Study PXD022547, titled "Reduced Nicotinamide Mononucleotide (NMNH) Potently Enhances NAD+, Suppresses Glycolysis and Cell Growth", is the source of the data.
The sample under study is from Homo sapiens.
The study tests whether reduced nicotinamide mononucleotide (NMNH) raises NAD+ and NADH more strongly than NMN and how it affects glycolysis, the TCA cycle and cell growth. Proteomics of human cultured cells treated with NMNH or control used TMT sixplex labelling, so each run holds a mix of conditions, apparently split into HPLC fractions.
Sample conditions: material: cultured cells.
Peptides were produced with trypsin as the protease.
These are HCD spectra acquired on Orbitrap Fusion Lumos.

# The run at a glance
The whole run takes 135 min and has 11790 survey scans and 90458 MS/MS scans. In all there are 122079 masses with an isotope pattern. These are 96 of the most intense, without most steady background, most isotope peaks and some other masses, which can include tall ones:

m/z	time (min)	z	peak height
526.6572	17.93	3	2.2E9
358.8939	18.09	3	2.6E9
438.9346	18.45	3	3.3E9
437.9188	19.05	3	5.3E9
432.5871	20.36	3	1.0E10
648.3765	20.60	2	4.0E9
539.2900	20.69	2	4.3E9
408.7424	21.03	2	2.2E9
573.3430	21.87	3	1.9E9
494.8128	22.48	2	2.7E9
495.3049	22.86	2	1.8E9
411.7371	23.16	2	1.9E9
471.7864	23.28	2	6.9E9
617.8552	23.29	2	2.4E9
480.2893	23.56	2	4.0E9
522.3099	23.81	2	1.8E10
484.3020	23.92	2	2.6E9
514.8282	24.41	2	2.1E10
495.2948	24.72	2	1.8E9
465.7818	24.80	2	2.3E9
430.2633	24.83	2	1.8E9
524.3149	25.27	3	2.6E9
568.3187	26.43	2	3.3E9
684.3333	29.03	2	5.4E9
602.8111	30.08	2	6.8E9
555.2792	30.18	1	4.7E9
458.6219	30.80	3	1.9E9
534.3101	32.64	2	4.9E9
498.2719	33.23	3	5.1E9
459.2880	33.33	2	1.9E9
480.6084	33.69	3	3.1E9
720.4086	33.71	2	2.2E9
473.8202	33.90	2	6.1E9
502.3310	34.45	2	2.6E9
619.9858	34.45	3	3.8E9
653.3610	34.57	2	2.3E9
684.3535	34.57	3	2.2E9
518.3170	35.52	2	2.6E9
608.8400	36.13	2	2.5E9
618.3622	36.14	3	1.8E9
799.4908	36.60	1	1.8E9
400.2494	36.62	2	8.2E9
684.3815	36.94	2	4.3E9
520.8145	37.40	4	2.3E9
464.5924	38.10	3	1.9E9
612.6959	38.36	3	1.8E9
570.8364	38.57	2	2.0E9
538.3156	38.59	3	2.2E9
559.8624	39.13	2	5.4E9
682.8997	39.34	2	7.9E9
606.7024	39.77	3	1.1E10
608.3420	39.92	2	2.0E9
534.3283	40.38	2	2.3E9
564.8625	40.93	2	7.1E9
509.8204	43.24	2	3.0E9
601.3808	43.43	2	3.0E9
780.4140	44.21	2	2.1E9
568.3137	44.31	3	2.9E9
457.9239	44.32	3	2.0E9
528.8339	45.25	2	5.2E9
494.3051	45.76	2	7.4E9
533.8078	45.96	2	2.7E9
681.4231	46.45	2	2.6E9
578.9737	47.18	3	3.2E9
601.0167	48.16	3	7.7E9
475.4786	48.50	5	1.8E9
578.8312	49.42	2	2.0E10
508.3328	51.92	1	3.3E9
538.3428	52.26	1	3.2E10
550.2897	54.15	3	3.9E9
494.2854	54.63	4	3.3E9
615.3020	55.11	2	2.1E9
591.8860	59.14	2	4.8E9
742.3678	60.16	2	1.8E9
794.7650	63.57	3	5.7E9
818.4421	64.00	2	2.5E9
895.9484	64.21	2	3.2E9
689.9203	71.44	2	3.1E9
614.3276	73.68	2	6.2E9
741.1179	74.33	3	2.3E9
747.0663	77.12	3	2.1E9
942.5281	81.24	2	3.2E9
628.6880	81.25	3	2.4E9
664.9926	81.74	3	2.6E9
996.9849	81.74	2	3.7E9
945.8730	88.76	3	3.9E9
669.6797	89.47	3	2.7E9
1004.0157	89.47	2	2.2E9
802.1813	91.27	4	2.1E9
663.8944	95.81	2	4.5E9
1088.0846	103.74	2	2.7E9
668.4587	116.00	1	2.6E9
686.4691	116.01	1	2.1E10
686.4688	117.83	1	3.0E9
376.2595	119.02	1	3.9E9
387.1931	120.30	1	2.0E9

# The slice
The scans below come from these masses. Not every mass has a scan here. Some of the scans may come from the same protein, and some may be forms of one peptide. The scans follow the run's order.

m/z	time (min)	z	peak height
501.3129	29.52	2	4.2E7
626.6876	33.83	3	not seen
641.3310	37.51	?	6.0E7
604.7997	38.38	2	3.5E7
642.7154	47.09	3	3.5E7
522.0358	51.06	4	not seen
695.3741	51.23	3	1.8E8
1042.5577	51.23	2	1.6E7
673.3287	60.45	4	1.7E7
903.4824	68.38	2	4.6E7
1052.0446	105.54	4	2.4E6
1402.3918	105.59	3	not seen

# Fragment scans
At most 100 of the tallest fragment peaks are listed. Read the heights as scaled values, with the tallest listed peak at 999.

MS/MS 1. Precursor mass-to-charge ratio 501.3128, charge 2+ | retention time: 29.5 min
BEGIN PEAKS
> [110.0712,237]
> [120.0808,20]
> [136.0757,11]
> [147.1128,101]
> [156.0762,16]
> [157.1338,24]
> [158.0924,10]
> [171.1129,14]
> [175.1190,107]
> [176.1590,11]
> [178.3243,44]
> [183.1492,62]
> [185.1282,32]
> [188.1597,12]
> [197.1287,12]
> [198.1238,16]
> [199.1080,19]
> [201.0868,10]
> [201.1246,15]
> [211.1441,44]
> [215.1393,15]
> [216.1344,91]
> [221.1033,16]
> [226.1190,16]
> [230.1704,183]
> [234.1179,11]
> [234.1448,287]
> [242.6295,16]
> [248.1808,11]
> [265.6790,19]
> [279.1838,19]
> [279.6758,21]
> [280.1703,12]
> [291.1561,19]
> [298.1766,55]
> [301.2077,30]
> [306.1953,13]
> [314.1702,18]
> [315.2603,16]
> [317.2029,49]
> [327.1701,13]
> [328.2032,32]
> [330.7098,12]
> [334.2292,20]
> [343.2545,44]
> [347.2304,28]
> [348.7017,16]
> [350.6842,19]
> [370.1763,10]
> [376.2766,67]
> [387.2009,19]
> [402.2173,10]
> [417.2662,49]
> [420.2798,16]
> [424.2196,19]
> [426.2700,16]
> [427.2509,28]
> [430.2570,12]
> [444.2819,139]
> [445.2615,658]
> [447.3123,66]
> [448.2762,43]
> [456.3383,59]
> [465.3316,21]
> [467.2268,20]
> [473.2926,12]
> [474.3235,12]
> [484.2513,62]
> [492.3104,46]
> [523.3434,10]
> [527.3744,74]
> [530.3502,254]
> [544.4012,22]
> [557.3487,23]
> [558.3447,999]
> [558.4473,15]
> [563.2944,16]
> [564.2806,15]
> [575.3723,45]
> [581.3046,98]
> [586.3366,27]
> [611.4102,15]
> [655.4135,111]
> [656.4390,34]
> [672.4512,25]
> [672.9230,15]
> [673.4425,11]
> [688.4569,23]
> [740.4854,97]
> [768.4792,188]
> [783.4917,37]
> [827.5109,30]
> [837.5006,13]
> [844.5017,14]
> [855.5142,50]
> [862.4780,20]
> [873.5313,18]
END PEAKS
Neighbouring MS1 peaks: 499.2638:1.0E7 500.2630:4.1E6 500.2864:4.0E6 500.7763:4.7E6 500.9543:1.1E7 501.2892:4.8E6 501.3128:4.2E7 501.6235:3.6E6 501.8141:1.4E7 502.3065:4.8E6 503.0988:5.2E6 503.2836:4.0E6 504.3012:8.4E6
Proposed sequence: LAELQAK[TMT6plex]
ID confidence: good
Runners-up: n/a
Labelled peaks: a2 (157.1338), b2 (185.1282), intact tag (230.1704), b3 (314.1702), y1 (376.2766), b4 (427.2509), y2 (447.3123), parent-H2O++ (492.3104), y3-NH3 (558.3447), y3 (575.3723), y4 (688.4569)

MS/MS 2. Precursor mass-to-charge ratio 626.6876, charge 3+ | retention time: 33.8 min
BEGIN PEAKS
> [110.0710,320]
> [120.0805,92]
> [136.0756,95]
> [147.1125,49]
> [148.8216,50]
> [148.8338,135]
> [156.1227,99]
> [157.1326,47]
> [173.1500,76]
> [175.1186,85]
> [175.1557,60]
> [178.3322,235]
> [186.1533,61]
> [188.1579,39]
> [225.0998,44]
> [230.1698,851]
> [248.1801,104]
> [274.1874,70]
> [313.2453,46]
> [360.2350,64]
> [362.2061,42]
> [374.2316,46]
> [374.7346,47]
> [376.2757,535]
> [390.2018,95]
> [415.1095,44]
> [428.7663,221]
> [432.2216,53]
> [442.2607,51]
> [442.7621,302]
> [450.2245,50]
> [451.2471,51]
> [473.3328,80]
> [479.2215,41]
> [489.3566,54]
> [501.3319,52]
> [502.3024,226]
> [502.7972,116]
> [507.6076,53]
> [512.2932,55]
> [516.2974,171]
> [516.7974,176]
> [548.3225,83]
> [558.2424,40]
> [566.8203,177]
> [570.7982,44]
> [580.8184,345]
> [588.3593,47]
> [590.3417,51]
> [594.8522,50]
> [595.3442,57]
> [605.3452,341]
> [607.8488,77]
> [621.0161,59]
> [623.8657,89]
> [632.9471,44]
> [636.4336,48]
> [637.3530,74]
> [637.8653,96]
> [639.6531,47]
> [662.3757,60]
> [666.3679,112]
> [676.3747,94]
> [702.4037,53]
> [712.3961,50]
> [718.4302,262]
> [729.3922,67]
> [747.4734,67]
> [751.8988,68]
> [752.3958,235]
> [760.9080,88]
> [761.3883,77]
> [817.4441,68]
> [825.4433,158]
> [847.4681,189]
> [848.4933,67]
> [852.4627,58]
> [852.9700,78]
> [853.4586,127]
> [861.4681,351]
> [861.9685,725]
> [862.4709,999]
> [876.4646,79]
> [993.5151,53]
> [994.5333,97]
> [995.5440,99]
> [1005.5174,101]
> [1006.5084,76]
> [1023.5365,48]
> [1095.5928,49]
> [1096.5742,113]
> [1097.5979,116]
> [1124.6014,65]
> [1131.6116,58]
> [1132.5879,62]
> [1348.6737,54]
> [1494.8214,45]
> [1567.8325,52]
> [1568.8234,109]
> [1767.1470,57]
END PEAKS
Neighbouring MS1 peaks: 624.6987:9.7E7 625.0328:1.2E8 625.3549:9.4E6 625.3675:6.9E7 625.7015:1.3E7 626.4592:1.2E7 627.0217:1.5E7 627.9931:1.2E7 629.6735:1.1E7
Proposed sequence: [TMT6plex]-C[Carbamidomethyl]K[TMT6plex]HFELGGDK[TMT6plex]
ID confidence: firm
Runners-up: n/a
Labelled peaks: imm. H (110.0710), imm. F (120.0805), intact tag (230.1698), a1 (362.2061), b2++ (374.2316), y1 (376.2757), b1 (390.2018), b3++ (442.7621), b4++ (516.2974), b4++ M+1 (516.7974), y3 (548.3225), b5++ (580.8184), y4 (605.3452), parent-NH3+++ (621.0161), b6++ (637.3530), y5 (718.4302), b9++ (751.8988), y6 (847.4681), y7 (994.5333), y7 M+1 (995.5440), y8 (1131.6116)

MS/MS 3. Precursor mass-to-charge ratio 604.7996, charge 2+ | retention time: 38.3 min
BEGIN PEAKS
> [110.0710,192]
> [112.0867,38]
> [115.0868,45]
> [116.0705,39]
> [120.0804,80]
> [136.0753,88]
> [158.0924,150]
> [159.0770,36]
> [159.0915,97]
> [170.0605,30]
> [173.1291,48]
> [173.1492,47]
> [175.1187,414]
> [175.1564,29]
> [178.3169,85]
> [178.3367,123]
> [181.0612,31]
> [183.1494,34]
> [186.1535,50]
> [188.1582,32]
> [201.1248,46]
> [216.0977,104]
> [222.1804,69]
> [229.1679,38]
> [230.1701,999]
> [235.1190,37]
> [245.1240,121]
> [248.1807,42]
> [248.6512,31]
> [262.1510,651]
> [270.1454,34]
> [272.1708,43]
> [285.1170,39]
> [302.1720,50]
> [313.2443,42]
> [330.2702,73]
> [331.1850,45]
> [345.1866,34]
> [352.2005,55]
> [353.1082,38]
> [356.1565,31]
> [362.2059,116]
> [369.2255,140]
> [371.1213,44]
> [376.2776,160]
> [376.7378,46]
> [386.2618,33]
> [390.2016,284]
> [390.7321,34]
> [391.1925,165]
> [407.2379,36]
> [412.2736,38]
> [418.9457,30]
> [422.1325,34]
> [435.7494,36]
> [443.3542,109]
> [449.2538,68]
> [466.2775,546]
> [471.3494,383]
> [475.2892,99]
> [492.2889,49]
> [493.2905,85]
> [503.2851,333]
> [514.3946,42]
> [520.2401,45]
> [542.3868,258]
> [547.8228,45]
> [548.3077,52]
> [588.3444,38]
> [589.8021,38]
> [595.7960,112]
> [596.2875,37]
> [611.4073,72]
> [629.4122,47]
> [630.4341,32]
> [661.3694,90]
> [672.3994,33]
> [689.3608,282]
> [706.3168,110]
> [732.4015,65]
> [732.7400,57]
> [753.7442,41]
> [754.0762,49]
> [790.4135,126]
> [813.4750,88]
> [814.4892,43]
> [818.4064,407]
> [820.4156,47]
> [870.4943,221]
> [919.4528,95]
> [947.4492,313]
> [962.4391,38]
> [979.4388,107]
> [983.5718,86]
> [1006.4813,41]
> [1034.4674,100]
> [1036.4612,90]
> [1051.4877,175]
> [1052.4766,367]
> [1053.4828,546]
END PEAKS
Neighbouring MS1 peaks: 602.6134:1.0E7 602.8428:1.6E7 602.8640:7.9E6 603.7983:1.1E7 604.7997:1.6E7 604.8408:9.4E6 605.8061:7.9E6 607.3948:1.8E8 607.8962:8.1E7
Proposed sequence: [TMT6plex]-C[Carbamidomethyl]LWEESR
ID confidence: firm
Runners-up: n/a
Labelled peaks: imm. R-NH3 (112.0867), y1-NH3 (158.0924), imm. W (159.0915), y1 (175.1187), intact tag (230.1701), y2-NH3 (245.1240), y2 (262.1510), a1 (362.2059), b1 (390.2016), y3 (391.1925), a2 (475.2892), b2 (503.2851), y4 (520.2401), parent-H2O++ (595.7960), parent-NH3++ (596.2875), a3 (661.3694), b3 (689.3608), y5 (706.3168), a4 (790.4135), b4 (818.4064), a5 (919.4528), b5 (947.4492), a6 (1006.4813), b6 (1034.4674)

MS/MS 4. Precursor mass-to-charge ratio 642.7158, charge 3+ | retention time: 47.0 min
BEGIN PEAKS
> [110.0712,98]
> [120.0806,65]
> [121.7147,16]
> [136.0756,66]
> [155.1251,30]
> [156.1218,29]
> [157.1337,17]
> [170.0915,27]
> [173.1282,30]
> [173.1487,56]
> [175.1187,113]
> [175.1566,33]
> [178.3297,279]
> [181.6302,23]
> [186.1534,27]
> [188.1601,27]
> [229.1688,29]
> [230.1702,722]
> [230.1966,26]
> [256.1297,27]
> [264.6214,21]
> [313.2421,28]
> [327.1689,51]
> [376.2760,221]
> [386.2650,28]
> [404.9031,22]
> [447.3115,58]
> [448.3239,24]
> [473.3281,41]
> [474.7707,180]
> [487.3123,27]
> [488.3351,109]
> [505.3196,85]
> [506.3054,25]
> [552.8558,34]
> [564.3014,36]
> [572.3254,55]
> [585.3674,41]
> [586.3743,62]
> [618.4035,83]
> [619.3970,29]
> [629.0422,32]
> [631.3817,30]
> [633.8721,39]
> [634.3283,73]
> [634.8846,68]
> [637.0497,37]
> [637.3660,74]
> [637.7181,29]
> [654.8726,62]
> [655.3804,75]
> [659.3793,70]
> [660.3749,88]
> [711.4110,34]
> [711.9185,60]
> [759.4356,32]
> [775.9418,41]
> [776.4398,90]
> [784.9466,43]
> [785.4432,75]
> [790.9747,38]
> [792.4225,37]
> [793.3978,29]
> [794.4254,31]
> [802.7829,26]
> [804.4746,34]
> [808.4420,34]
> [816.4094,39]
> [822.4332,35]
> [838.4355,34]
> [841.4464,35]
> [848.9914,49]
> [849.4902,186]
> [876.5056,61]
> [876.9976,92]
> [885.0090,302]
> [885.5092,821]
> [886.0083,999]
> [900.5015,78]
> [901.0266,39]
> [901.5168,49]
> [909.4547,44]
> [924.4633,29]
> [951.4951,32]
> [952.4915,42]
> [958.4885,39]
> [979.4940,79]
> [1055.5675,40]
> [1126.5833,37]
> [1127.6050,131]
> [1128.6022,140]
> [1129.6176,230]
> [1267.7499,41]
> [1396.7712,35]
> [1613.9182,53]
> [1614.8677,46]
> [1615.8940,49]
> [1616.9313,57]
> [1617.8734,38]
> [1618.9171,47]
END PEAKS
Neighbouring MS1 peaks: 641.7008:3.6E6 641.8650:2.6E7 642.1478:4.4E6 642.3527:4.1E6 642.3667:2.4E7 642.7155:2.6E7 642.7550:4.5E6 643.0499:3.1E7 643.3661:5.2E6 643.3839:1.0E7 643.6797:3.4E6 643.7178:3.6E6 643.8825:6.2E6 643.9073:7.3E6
Proposed sequence: [Acetyl]-MQK[TMT6plex]YEK[TMT6plex]LEK[TMT6plex]
ID confidence: good
Runners-up: n/a
Labelled peaks: imm. Y (136.0756), intact tag (230.1702), y1 (376.2760), y2-H2O (487.3123), y4++ (488.3351), y2 (505.3196), y5++ (552.8558), y3 (618.4035), a3 (631.3817), parent-NH3+++ (637.0497), b6++ (654.8726), b6++ M+1 (655.3804), b3 (659.3793), b7++ (711.4110), b8++ (775.9418), b4 (822.4332), b5 (951.4951), y6 (1267.7499)

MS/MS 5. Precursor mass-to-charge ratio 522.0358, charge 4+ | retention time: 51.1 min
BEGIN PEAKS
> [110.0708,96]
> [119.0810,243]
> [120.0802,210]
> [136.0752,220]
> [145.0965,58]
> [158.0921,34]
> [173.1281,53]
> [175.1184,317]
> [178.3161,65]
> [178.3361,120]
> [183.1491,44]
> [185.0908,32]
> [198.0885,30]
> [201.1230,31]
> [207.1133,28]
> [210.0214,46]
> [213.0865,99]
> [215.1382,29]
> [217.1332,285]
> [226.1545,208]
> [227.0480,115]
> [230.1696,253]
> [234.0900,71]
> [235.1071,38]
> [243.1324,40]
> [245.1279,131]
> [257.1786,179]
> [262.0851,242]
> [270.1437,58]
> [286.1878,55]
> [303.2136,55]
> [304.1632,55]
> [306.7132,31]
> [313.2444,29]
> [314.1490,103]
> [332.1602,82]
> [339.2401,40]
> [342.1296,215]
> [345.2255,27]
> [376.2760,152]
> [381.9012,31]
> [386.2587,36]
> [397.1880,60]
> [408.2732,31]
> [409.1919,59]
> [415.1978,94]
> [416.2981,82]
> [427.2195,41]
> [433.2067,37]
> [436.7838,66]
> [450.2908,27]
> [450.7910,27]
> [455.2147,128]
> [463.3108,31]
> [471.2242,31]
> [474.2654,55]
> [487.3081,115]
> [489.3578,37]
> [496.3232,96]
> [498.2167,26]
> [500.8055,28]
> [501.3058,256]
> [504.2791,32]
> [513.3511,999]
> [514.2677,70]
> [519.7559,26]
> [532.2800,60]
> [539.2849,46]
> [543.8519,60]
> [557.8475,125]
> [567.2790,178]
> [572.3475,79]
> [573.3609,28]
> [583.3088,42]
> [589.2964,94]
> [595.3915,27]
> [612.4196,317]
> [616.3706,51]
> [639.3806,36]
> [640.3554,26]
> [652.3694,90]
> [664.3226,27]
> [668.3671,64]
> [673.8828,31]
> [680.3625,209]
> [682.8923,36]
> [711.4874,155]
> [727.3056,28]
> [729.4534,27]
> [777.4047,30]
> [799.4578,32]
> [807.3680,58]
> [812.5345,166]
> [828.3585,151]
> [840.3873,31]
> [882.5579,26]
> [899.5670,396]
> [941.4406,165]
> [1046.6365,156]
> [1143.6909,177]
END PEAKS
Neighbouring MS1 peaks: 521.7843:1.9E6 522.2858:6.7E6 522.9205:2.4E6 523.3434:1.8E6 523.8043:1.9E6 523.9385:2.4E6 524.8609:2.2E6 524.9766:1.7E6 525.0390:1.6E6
Proposed sequence: [TMT6plex]-VK[TMT6plex]GEEIYSMDEGIR isolated at M+1
ID confidence: good
Runners-up: n/a
Labelled peaks: imm. Y (136.0752), y1-NH3 (158.0921), y1 (175.1184), intact tag (230.1696), y3 (345.2255), b4++ (436.7838), y4 (474.2654), b5++ (501.3058), b6++ (557.8475), y5 (589.2964), b7++ (639.3806), b8-H2O++ (673.8828), b8++ (682.8923), y7 (807.3680)

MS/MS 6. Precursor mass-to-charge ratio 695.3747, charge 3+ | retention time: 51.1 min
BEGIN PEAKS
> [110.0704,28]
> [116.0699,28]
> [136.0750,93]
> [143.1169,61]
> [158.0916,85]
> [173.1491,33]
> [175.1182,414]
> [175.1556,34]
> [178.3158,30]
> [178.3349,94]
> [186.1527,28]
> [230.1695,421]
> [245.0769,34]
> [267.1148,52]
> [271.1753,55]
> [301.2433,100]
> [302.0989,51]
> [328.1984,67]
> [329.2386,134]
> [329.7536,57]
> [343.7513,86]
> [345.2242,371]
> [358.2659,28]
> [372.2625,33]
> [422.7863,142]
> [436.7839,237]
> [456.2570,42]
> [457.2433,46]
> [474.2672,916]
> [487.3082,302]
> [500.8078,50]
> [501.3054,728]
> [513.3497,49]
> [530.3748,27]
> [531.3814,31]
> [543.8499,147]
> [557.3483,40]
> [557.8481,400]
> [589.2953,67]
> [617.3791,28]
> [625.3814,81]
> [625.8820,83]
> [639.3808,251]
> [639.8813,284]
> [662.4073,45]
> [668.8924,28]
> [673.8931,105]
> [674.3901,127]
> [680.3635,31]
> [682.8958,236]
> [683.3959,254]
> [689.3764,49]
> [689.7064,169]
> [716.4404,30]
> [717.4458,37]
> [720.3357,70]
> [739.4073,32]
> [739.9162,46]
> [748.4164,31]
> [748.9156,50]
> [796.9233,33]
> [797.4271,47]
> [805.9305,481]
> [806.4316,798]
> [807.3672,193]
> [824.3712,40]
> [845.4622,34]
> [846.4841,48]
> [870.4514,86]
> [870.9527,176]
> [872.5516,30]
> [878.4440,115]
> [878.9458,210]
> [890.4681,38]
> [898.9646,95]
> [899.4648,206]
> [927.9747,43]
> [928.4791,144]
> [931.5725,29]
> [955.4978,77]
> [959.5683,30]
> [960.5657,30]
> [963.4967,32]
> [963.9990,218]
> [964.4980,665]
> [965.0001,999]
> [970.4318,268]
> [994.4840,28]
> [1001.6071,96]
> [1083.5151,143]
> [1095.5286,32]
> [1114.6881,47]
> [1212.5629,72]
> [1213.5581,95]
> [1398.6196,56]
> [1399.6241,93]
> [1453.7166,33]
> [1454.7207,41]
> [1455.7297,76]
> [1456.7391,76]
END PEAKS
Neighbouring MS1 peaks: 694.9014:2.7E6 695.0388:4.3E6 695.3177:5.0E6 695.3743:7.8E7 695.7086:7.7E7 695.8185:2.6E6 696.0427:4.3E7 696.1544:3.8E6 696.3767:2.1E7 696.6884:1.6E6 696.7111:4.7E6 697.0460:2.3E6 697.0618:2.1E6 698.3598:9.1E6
Proposed sequence: [TMT6plex]-VK[TMT6plex]GEEIYSMDEGIR
ID confidence: firm
Runners-up: n/a
Labelled peaks: imm. Y (136.0750), y1-NH3 (158.0916), y1 (175.1182), intact tag (230.1695), int DE (245.0769), y2-NH3 (271.1753), a1 (301.2433), int DEG (302.0989), y3-NH3 (328.1984), b1 (329.2386), b2++ (343.7513), y3 (345.2242), b3++ (372.2625), b4++ (436.7839), y4-H2O (456.2570), y4-NH3 (457.2433), y4 (474.2672), b5++ (501.3054), b6++ (557.8481), y5 (589.2953), b7++ (639.3808), b7++ M+1 (639.8813), b8-H2O++ (673.8931), b8-H2O++ M+1 (674.3901), b8++ (682.8958), b8++ M+1 (683.3959), parent-H2O+++ (689.3764), parent-NH3+++ (689.7064), y6 (720.3357), b9-H2O++ (739.4073), b9++ (748.4164), b9++ M+1 (748.9156), b10-H2O++ (796.9233), b10-H2O++ M+1 (797.4271), b10++ (805.9305), b10++ M+1 (806.4316), y7 (807.3672), b11++ (870.4514), b11++ M+1 (870.9527), y13++ (878.4440), y13++ M+1 (878.9458), b12++ (898.9646), b13++ (955.4978), y8 (970.4318), b5 (1001.6071), y9 (1083.5151), b6 (1114.6881), y10 (1212.5629), y10 M+1 (1213.5581), y12 (1398.6196), y12 M+1 (1399.6241)

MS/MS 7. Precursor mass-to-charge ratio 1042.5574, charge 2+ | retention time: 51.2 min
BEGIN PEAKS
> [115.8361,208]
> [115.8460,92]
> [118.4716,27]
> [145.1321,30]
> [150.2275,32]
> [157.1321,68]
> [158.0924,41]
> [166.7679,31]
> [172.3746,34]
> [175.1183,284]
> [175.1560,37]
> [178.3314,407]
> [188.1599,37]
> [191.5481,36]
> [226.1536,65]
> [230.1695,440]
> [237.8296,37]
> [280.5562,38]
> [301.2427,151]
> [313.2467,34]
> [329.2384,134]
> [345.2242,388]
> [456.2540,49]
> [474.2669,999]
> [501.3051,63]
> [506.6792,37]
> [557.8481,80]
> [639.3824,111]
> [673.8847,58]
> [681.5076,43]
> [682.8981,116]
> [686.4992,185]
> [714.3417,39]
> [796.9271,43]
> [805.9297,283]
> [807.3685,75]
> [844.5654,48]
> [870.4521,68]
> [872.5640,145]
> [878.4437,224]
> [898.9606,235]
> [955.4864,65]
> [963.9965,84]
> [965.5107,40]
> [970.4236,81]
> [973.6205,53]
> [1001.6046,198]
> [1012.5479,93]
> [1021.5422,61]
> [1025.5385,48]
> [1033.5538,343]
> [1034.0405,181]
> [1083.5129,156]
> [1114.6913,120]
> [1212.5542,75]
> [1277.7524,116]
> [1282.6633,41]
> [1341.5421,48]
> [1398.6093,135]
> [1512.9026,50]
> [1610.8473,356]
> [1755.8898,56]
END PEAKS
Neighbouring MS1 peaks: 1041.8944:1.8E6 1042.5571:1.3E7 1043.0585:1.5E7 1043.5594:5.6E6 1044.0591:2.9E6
The same neutral mass as scan 6, in a different charge state and at about the same time. Shared peaks include scan 6's y3, y4, y7, y8, y9, y10, y12 and y13++.
Proposed sequence: [TMT6plex]-VK[TMT6plex]GEEIYSMDEGIR
ID confidence: firm
Runners-up: n/a
Labelled peaks: y1-NH3 (158.0924), y1 (175.1183), intact tag (230.1695), a1 (301.2427), b1 (329.2384), y3 (345.2242), y4-H2O (456.2540), y4 (474.2669), b7++ (639.3824), b8-H2O++ (673.8847), b8++ (682.8981), b2 (686.4992), b10-H2O++ (796.9271), b10++ (805.9297), y7 (807.3685), a4 (844.5654), b11++ (870.4521), b4 (872.5640), y13++ (878.4437), b12++ (898.9606), y8 (970.4236), b5 (1001.6046), parent-H2O++ (1033.5538), parent-NH3++ (1034.0405), y9 (1083.5129), b6 (1114.6913), y10 (1212.5542), b7 (1277.7524), y12 (1398.6093), b10 (1610.8473), y13 (1755.8898)

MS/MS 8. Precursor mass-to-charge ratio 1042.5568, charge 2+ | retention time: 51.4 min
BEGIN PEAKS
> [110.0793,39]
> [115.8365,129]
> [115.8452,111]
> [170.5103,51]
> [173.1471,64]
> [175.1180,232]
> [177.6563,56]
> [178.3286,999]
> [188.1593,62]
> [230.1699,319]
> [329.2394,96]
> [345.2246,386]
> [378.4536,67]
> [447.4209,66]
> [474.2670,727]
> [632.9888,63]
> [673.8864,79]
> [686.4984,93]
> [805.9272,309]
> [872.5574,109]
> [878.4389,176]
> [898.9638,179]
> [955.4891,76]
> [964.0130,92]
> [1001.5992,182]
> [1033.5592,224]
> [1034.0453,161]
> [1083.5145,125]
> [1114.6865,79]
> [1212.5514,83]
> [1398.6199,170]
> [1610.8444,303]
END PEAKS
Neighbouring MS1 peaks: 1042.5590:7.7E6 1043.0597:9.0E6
The same precursor as scan 7 and at about the same time. The peaks in common include that scan's b12++, y1, y3, y4, y9, y10, y12 and y13++.
Proposed sequence: [TMT6plex]-VK[TMT6plex]GEEIYSMDEGIR
ID confidence: firm
Runners-up: n/a
Labelled peaks: y1 (175.1180), intact tag (230.1699), b1 (329.2394), y3 (345.2246), y4 (474.2670), b8-H2O++ (673.8864), b2 (686.4984), b10++ (805.9272), b4 (872.5574), y13++ (878.4389), b12++ (898.9638), b13++ (955.4891), b5 (1001.5992), parent-H2O++ (1033.5592), parent-NH3++ (1034.0453), y9 (1083.5145), b6 (1114.6865), y10 (1212.5514), y12 (1398.6199), b10 (1610.8444)

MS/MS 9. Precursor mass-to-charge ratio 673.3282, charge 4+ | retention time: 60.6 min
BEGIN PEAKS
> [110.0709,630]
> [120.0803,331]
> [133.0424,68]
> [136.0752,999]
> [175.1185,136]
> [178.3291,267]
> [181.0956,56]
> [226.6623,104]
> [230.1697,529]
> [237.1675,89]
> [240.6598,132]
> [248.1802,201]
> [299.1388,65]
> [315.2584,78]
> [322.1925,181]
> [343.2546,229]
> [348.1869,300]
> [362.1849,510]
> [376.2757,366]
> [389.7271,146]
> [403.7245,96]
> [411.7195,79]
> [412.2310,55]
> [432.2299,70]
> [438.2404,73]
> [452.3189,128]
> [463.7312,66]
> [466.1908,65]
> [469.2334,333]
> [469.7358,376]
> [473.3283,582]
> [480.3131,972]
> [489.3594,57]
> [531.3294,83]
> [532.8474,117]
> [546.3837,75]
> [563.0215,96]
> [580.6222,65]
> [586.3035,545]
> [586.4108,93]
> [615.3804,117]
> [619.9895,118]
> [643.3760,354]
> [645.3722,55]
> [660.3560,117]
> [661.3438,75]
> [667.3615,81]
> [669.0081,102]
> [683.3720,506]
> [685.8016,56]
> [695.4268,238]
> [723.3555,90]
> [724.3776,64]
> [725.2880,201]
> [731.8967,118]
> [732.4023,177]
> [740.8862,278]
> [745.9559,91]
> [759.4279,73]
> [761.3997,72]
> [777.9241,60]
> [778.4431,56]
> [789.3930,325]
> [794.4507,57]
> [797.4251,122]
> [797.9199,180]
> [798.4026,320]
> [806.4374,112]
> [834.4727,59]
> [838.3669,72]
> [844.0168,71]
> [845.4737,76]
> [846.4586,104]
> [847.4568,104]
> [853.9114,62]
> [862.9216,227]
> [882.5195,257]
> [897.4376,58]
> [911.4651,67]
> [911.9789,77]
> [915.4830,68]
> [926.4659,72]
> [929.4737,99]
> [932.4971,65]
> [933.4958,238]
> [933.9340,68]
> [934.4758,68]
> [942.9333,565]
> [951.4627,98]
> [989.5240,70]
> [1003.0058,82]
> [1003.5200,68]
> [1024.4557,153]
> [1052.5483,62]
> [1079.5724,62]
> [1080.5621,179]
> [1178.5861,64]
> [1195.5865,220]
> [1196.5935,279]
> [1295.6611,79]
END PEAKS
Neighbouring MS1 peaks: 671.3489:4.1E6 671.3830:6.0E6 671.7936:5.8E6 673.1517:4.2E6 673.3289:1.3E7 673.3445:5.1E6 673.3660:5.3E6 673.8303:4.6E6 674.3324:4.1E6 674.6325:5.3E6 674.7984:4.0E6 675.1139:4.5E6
Proposed sequence: [TMT6plex]-LHYYC[Carbamidomethyl]EDDGK[TMT6plex]LLC[Carbamidomethyl]VMC[Carbamidomethyl]R
ID confidence: firm
Runners-up: n/a
Labelled peaks: imm. H (110.0709), imm. C(cam) (133.0424), imm. Y (136.0752), y1 (175.1185), intact tag (230.1697), b2++ (240.6598), a1 (315.2584), b3++ (322.1925), b1 (343.2546), b4++ (403.7245), a2 (452.3189), y3 (466.1908), b2 (480.3131), b10+++ (580.6222), a3 (615.3804), b3 (643.3760), y9++ (683.3720), y5 (725.2880), y10++ (740.8862), a4 (778.4431), y11-H2O++ (789.3930), y11++ (798.4026), b4 (806.4374), y6 (838.3669), y12-H2O++ (853.9114), y12++ (862.9216), parent+++ (897.4376), y13-H2O++ (933.9340), y13++ (942.9333), y7 (951.4627), y14++ (1024.4557), b15++ (1178.5861)

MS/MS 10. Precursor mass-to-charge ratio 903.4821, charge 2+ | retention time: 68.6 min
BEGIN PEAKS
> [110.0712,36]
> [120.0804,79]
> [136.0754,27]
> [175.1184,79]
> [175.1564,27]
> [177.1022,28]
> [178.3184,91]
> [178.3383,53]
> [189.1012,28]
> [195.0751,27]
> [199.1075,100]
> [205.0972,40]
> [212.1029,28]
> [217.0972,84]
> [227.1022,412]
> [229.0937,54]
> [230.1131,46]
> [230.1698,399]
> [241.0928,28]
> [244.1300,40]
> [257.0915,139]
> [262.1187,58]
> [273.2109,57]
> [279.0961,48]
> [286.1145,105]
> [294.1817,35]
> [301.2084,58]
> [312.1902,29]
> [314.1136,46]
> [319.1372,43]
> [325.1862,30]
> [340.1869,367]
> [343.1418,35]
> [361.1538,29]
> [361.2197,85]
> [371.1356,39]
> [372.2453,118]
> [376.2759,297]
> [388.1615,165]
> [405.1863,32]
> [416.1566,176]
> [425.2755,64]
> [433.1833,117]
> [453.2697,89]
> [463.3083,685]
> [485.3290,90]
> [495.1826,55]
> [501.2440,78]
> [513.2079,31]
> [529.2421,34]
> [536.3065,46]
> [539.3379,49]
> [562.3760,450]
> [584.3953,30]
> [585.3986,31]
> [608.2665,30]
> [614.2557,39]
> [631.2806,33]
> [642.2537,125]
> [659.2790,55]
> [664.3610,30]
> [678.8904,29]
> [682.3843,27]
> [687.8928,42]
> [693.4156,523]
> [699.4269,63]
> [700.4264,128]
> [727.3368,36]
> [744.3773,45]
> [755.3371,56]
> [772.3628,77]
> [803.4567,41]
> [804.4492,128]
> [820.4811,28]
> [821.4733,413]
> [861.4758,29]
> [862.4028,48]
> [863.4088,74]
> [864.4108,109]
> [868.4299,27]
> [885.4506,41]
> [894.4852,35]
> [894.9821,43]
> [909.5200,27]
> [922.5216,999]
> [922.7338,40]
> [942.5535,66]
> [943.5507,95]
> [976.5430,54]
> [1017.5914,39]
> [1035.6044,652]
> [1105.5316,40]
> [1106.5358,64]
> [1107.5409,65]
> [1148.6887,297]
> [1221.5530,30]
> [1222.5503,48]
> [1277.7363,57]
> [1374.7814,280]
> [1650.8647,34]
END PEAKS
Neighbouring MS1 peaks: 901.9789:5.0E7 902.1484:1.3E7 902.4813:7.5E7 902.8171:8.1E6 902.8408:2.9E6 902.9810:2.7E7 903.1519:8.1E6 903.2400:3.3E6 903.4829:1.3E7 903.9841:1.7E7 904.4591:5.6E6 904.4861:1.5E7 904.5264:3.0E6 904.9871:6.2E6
Proposed sequence: no peptide assigned
Part of the spectrum fits: [TMT6plex]-AALVDLEPGTMDSVR [z=2] - y1 (175.1184), y3 (361.2197), b2 (372.2453), b3 (485.3290), b4 (584.3953), b5 (699.4269), y8 (862.4028)

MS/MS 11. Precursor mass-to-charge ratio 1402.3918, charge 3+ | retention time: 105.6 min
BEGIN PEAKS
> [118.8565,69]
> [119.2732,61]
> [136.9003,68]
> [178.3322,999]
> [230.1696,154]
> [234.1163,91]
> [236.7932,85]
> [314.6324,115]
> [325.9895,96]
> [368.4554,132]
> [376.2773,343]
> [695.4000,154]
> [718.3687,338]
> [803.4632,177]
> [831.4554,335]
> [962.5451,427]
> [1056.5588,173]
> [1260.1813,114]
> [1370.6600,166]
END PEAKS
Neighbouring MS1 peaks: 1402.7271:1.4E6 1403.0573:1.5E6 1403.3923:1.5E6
Proposed sequence: [TMT6plex]-TSWNIPQPGEGDVREEALSTGGLDLIFMPGLGFDK[TMT6plex]
ID confidence: tentative
Runners-up: n/a
Labelled peaks: intact tag (230.1696), y1 (376.2773), y4 (695.4000), b4 (718.3687), a5 (803.4632), b5 (831.4554), y7 (962.5451), b7 (1056.5588)

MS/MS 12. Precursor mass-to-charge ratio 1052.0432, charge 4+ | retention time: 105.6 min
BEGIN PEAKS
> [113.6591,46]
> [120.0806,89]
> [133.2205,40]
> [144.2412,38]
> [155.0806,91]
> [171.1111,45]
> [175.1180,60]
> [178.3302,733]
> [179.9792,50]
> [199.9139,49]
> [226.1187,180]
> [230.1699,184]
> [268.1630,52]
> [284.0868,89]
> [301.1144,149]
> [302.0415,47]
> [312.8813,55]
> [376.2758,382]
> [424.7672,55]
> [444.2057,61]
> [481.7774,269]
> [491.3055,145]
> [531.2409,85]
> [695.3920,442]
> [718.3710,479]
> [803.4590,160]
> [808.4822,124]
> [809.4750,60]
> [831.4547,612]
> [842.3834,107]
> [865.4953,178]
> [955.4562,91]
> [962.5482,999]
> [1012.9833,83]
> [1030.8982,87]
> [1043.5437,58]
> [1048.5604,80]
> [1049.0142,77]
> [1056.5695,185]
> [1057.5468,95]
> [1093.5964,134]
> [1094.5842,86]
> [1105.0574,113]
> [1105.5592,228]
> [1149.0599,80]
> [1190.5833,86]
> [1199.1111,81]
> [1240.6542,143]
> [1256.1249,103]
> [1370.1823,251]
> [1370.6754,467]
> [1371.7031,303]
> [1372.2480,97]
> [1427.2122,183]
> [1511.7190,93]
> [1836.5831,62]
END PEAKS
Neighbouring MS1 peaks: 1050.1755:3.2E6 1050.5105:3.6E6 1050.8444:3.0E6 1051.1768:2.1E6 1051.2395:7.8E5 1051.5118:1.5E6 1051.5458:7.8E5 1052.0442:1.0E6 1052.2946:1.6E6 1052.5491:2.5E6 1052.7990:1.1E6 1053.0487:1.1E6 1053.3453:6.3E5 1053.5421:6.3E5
Proposed sequence: [TMT6plex]-TSWNIPQPGEGDVREEALSTGGLDLIFMPGLGFDK[TMT6plex]
ID confidence: firm
Runners-up: n/a
Labelled peaks: imm. F (120.0806), int PG (155.0806), int GL (171.1111), int PQ (226.1187), intact tag (230.1699), int PGL (268.1630), y1 (376.2758), y7++ (481.7774), y2 (491.3055), y4 (695.3920), b4 (718.3710), a5 (803.4590), y5 (808.4822), b5 (831.4547), y6 (865.4953), y7 (962.5482), b16++ (1012.9833), b7 (1056.5695), y8 (1093.5964), b18++ (1105.0574), b18++ M+1 (1105.5592), b20-NH3++ (1190.5833), b20++ (1199.1111), y9 (1240.6542), b22++ (1256.1249), b24++ (1370.1823), b24++ M+1 (1370.6754), b12 (1511.7190)

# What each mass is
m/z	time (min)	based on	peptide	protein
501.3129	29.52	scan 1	LAELQAK[TMT6plex]	PDCD5 (or a close relative)
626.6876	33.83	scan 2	[TMT6plex]-C[Carbamidomethyl]K[TMT6plex]HFELGGDK[TMT6plex]	RPL36A (or a close relative)
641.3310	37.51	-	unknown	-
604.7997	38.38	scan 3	[TMT6plex]-C[Carbamidomethyl]LWEESR	STAT3
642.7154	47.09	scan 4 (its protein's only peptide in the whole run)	[Acetyl]-MQK[TMT6plex]YEK[TMT6plex]LEK[TMT6plex]	CDK5 (rests on one peptide)
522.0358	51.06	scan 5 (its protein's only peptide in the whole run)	[TMT6plex]-VK[TMT6plex]GEEIYSMDEGIR isolated at M+1	IPO9 (rests on one peptide)
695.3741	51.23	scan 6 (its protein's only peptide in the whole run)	[TMT6plex]-VK[TMT6plex]GEEIYSMDEGIR	IPO9 (rests on one peptide)
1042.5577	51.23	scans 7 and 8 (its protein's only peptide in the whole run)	[TMT6plex]-VK[TMT6plex]GEEIYSMDEGIR	IPO9 (rests on one peptide)
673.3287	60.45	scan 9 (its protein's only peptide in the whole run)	[TMT6plex]-LHYYC[Carbamidomethyl]EDDGK[TMT6plex]LLC[Carbamidomethyl]VMC[Carbamidomethyl]R	TRIM26 (rests on one peptide)
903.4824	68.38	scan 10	unknown	-
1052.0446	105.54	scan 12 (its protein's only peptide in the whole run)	[TMT6plex]-TSWNIPQPGEGDVREEALSTGGLDLIFMPGLGFDK[TMT6plex]	MTHFS (rests on one peptide)
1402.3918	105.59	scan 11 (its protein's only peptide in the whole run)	[TMT6plex]-TSWNIPQPGEGDVREEALSTGGLDLIFMPGLGFDK[TMT6plex] (uncertain)	MTHFS, if the peptide is right (rests on one peptide)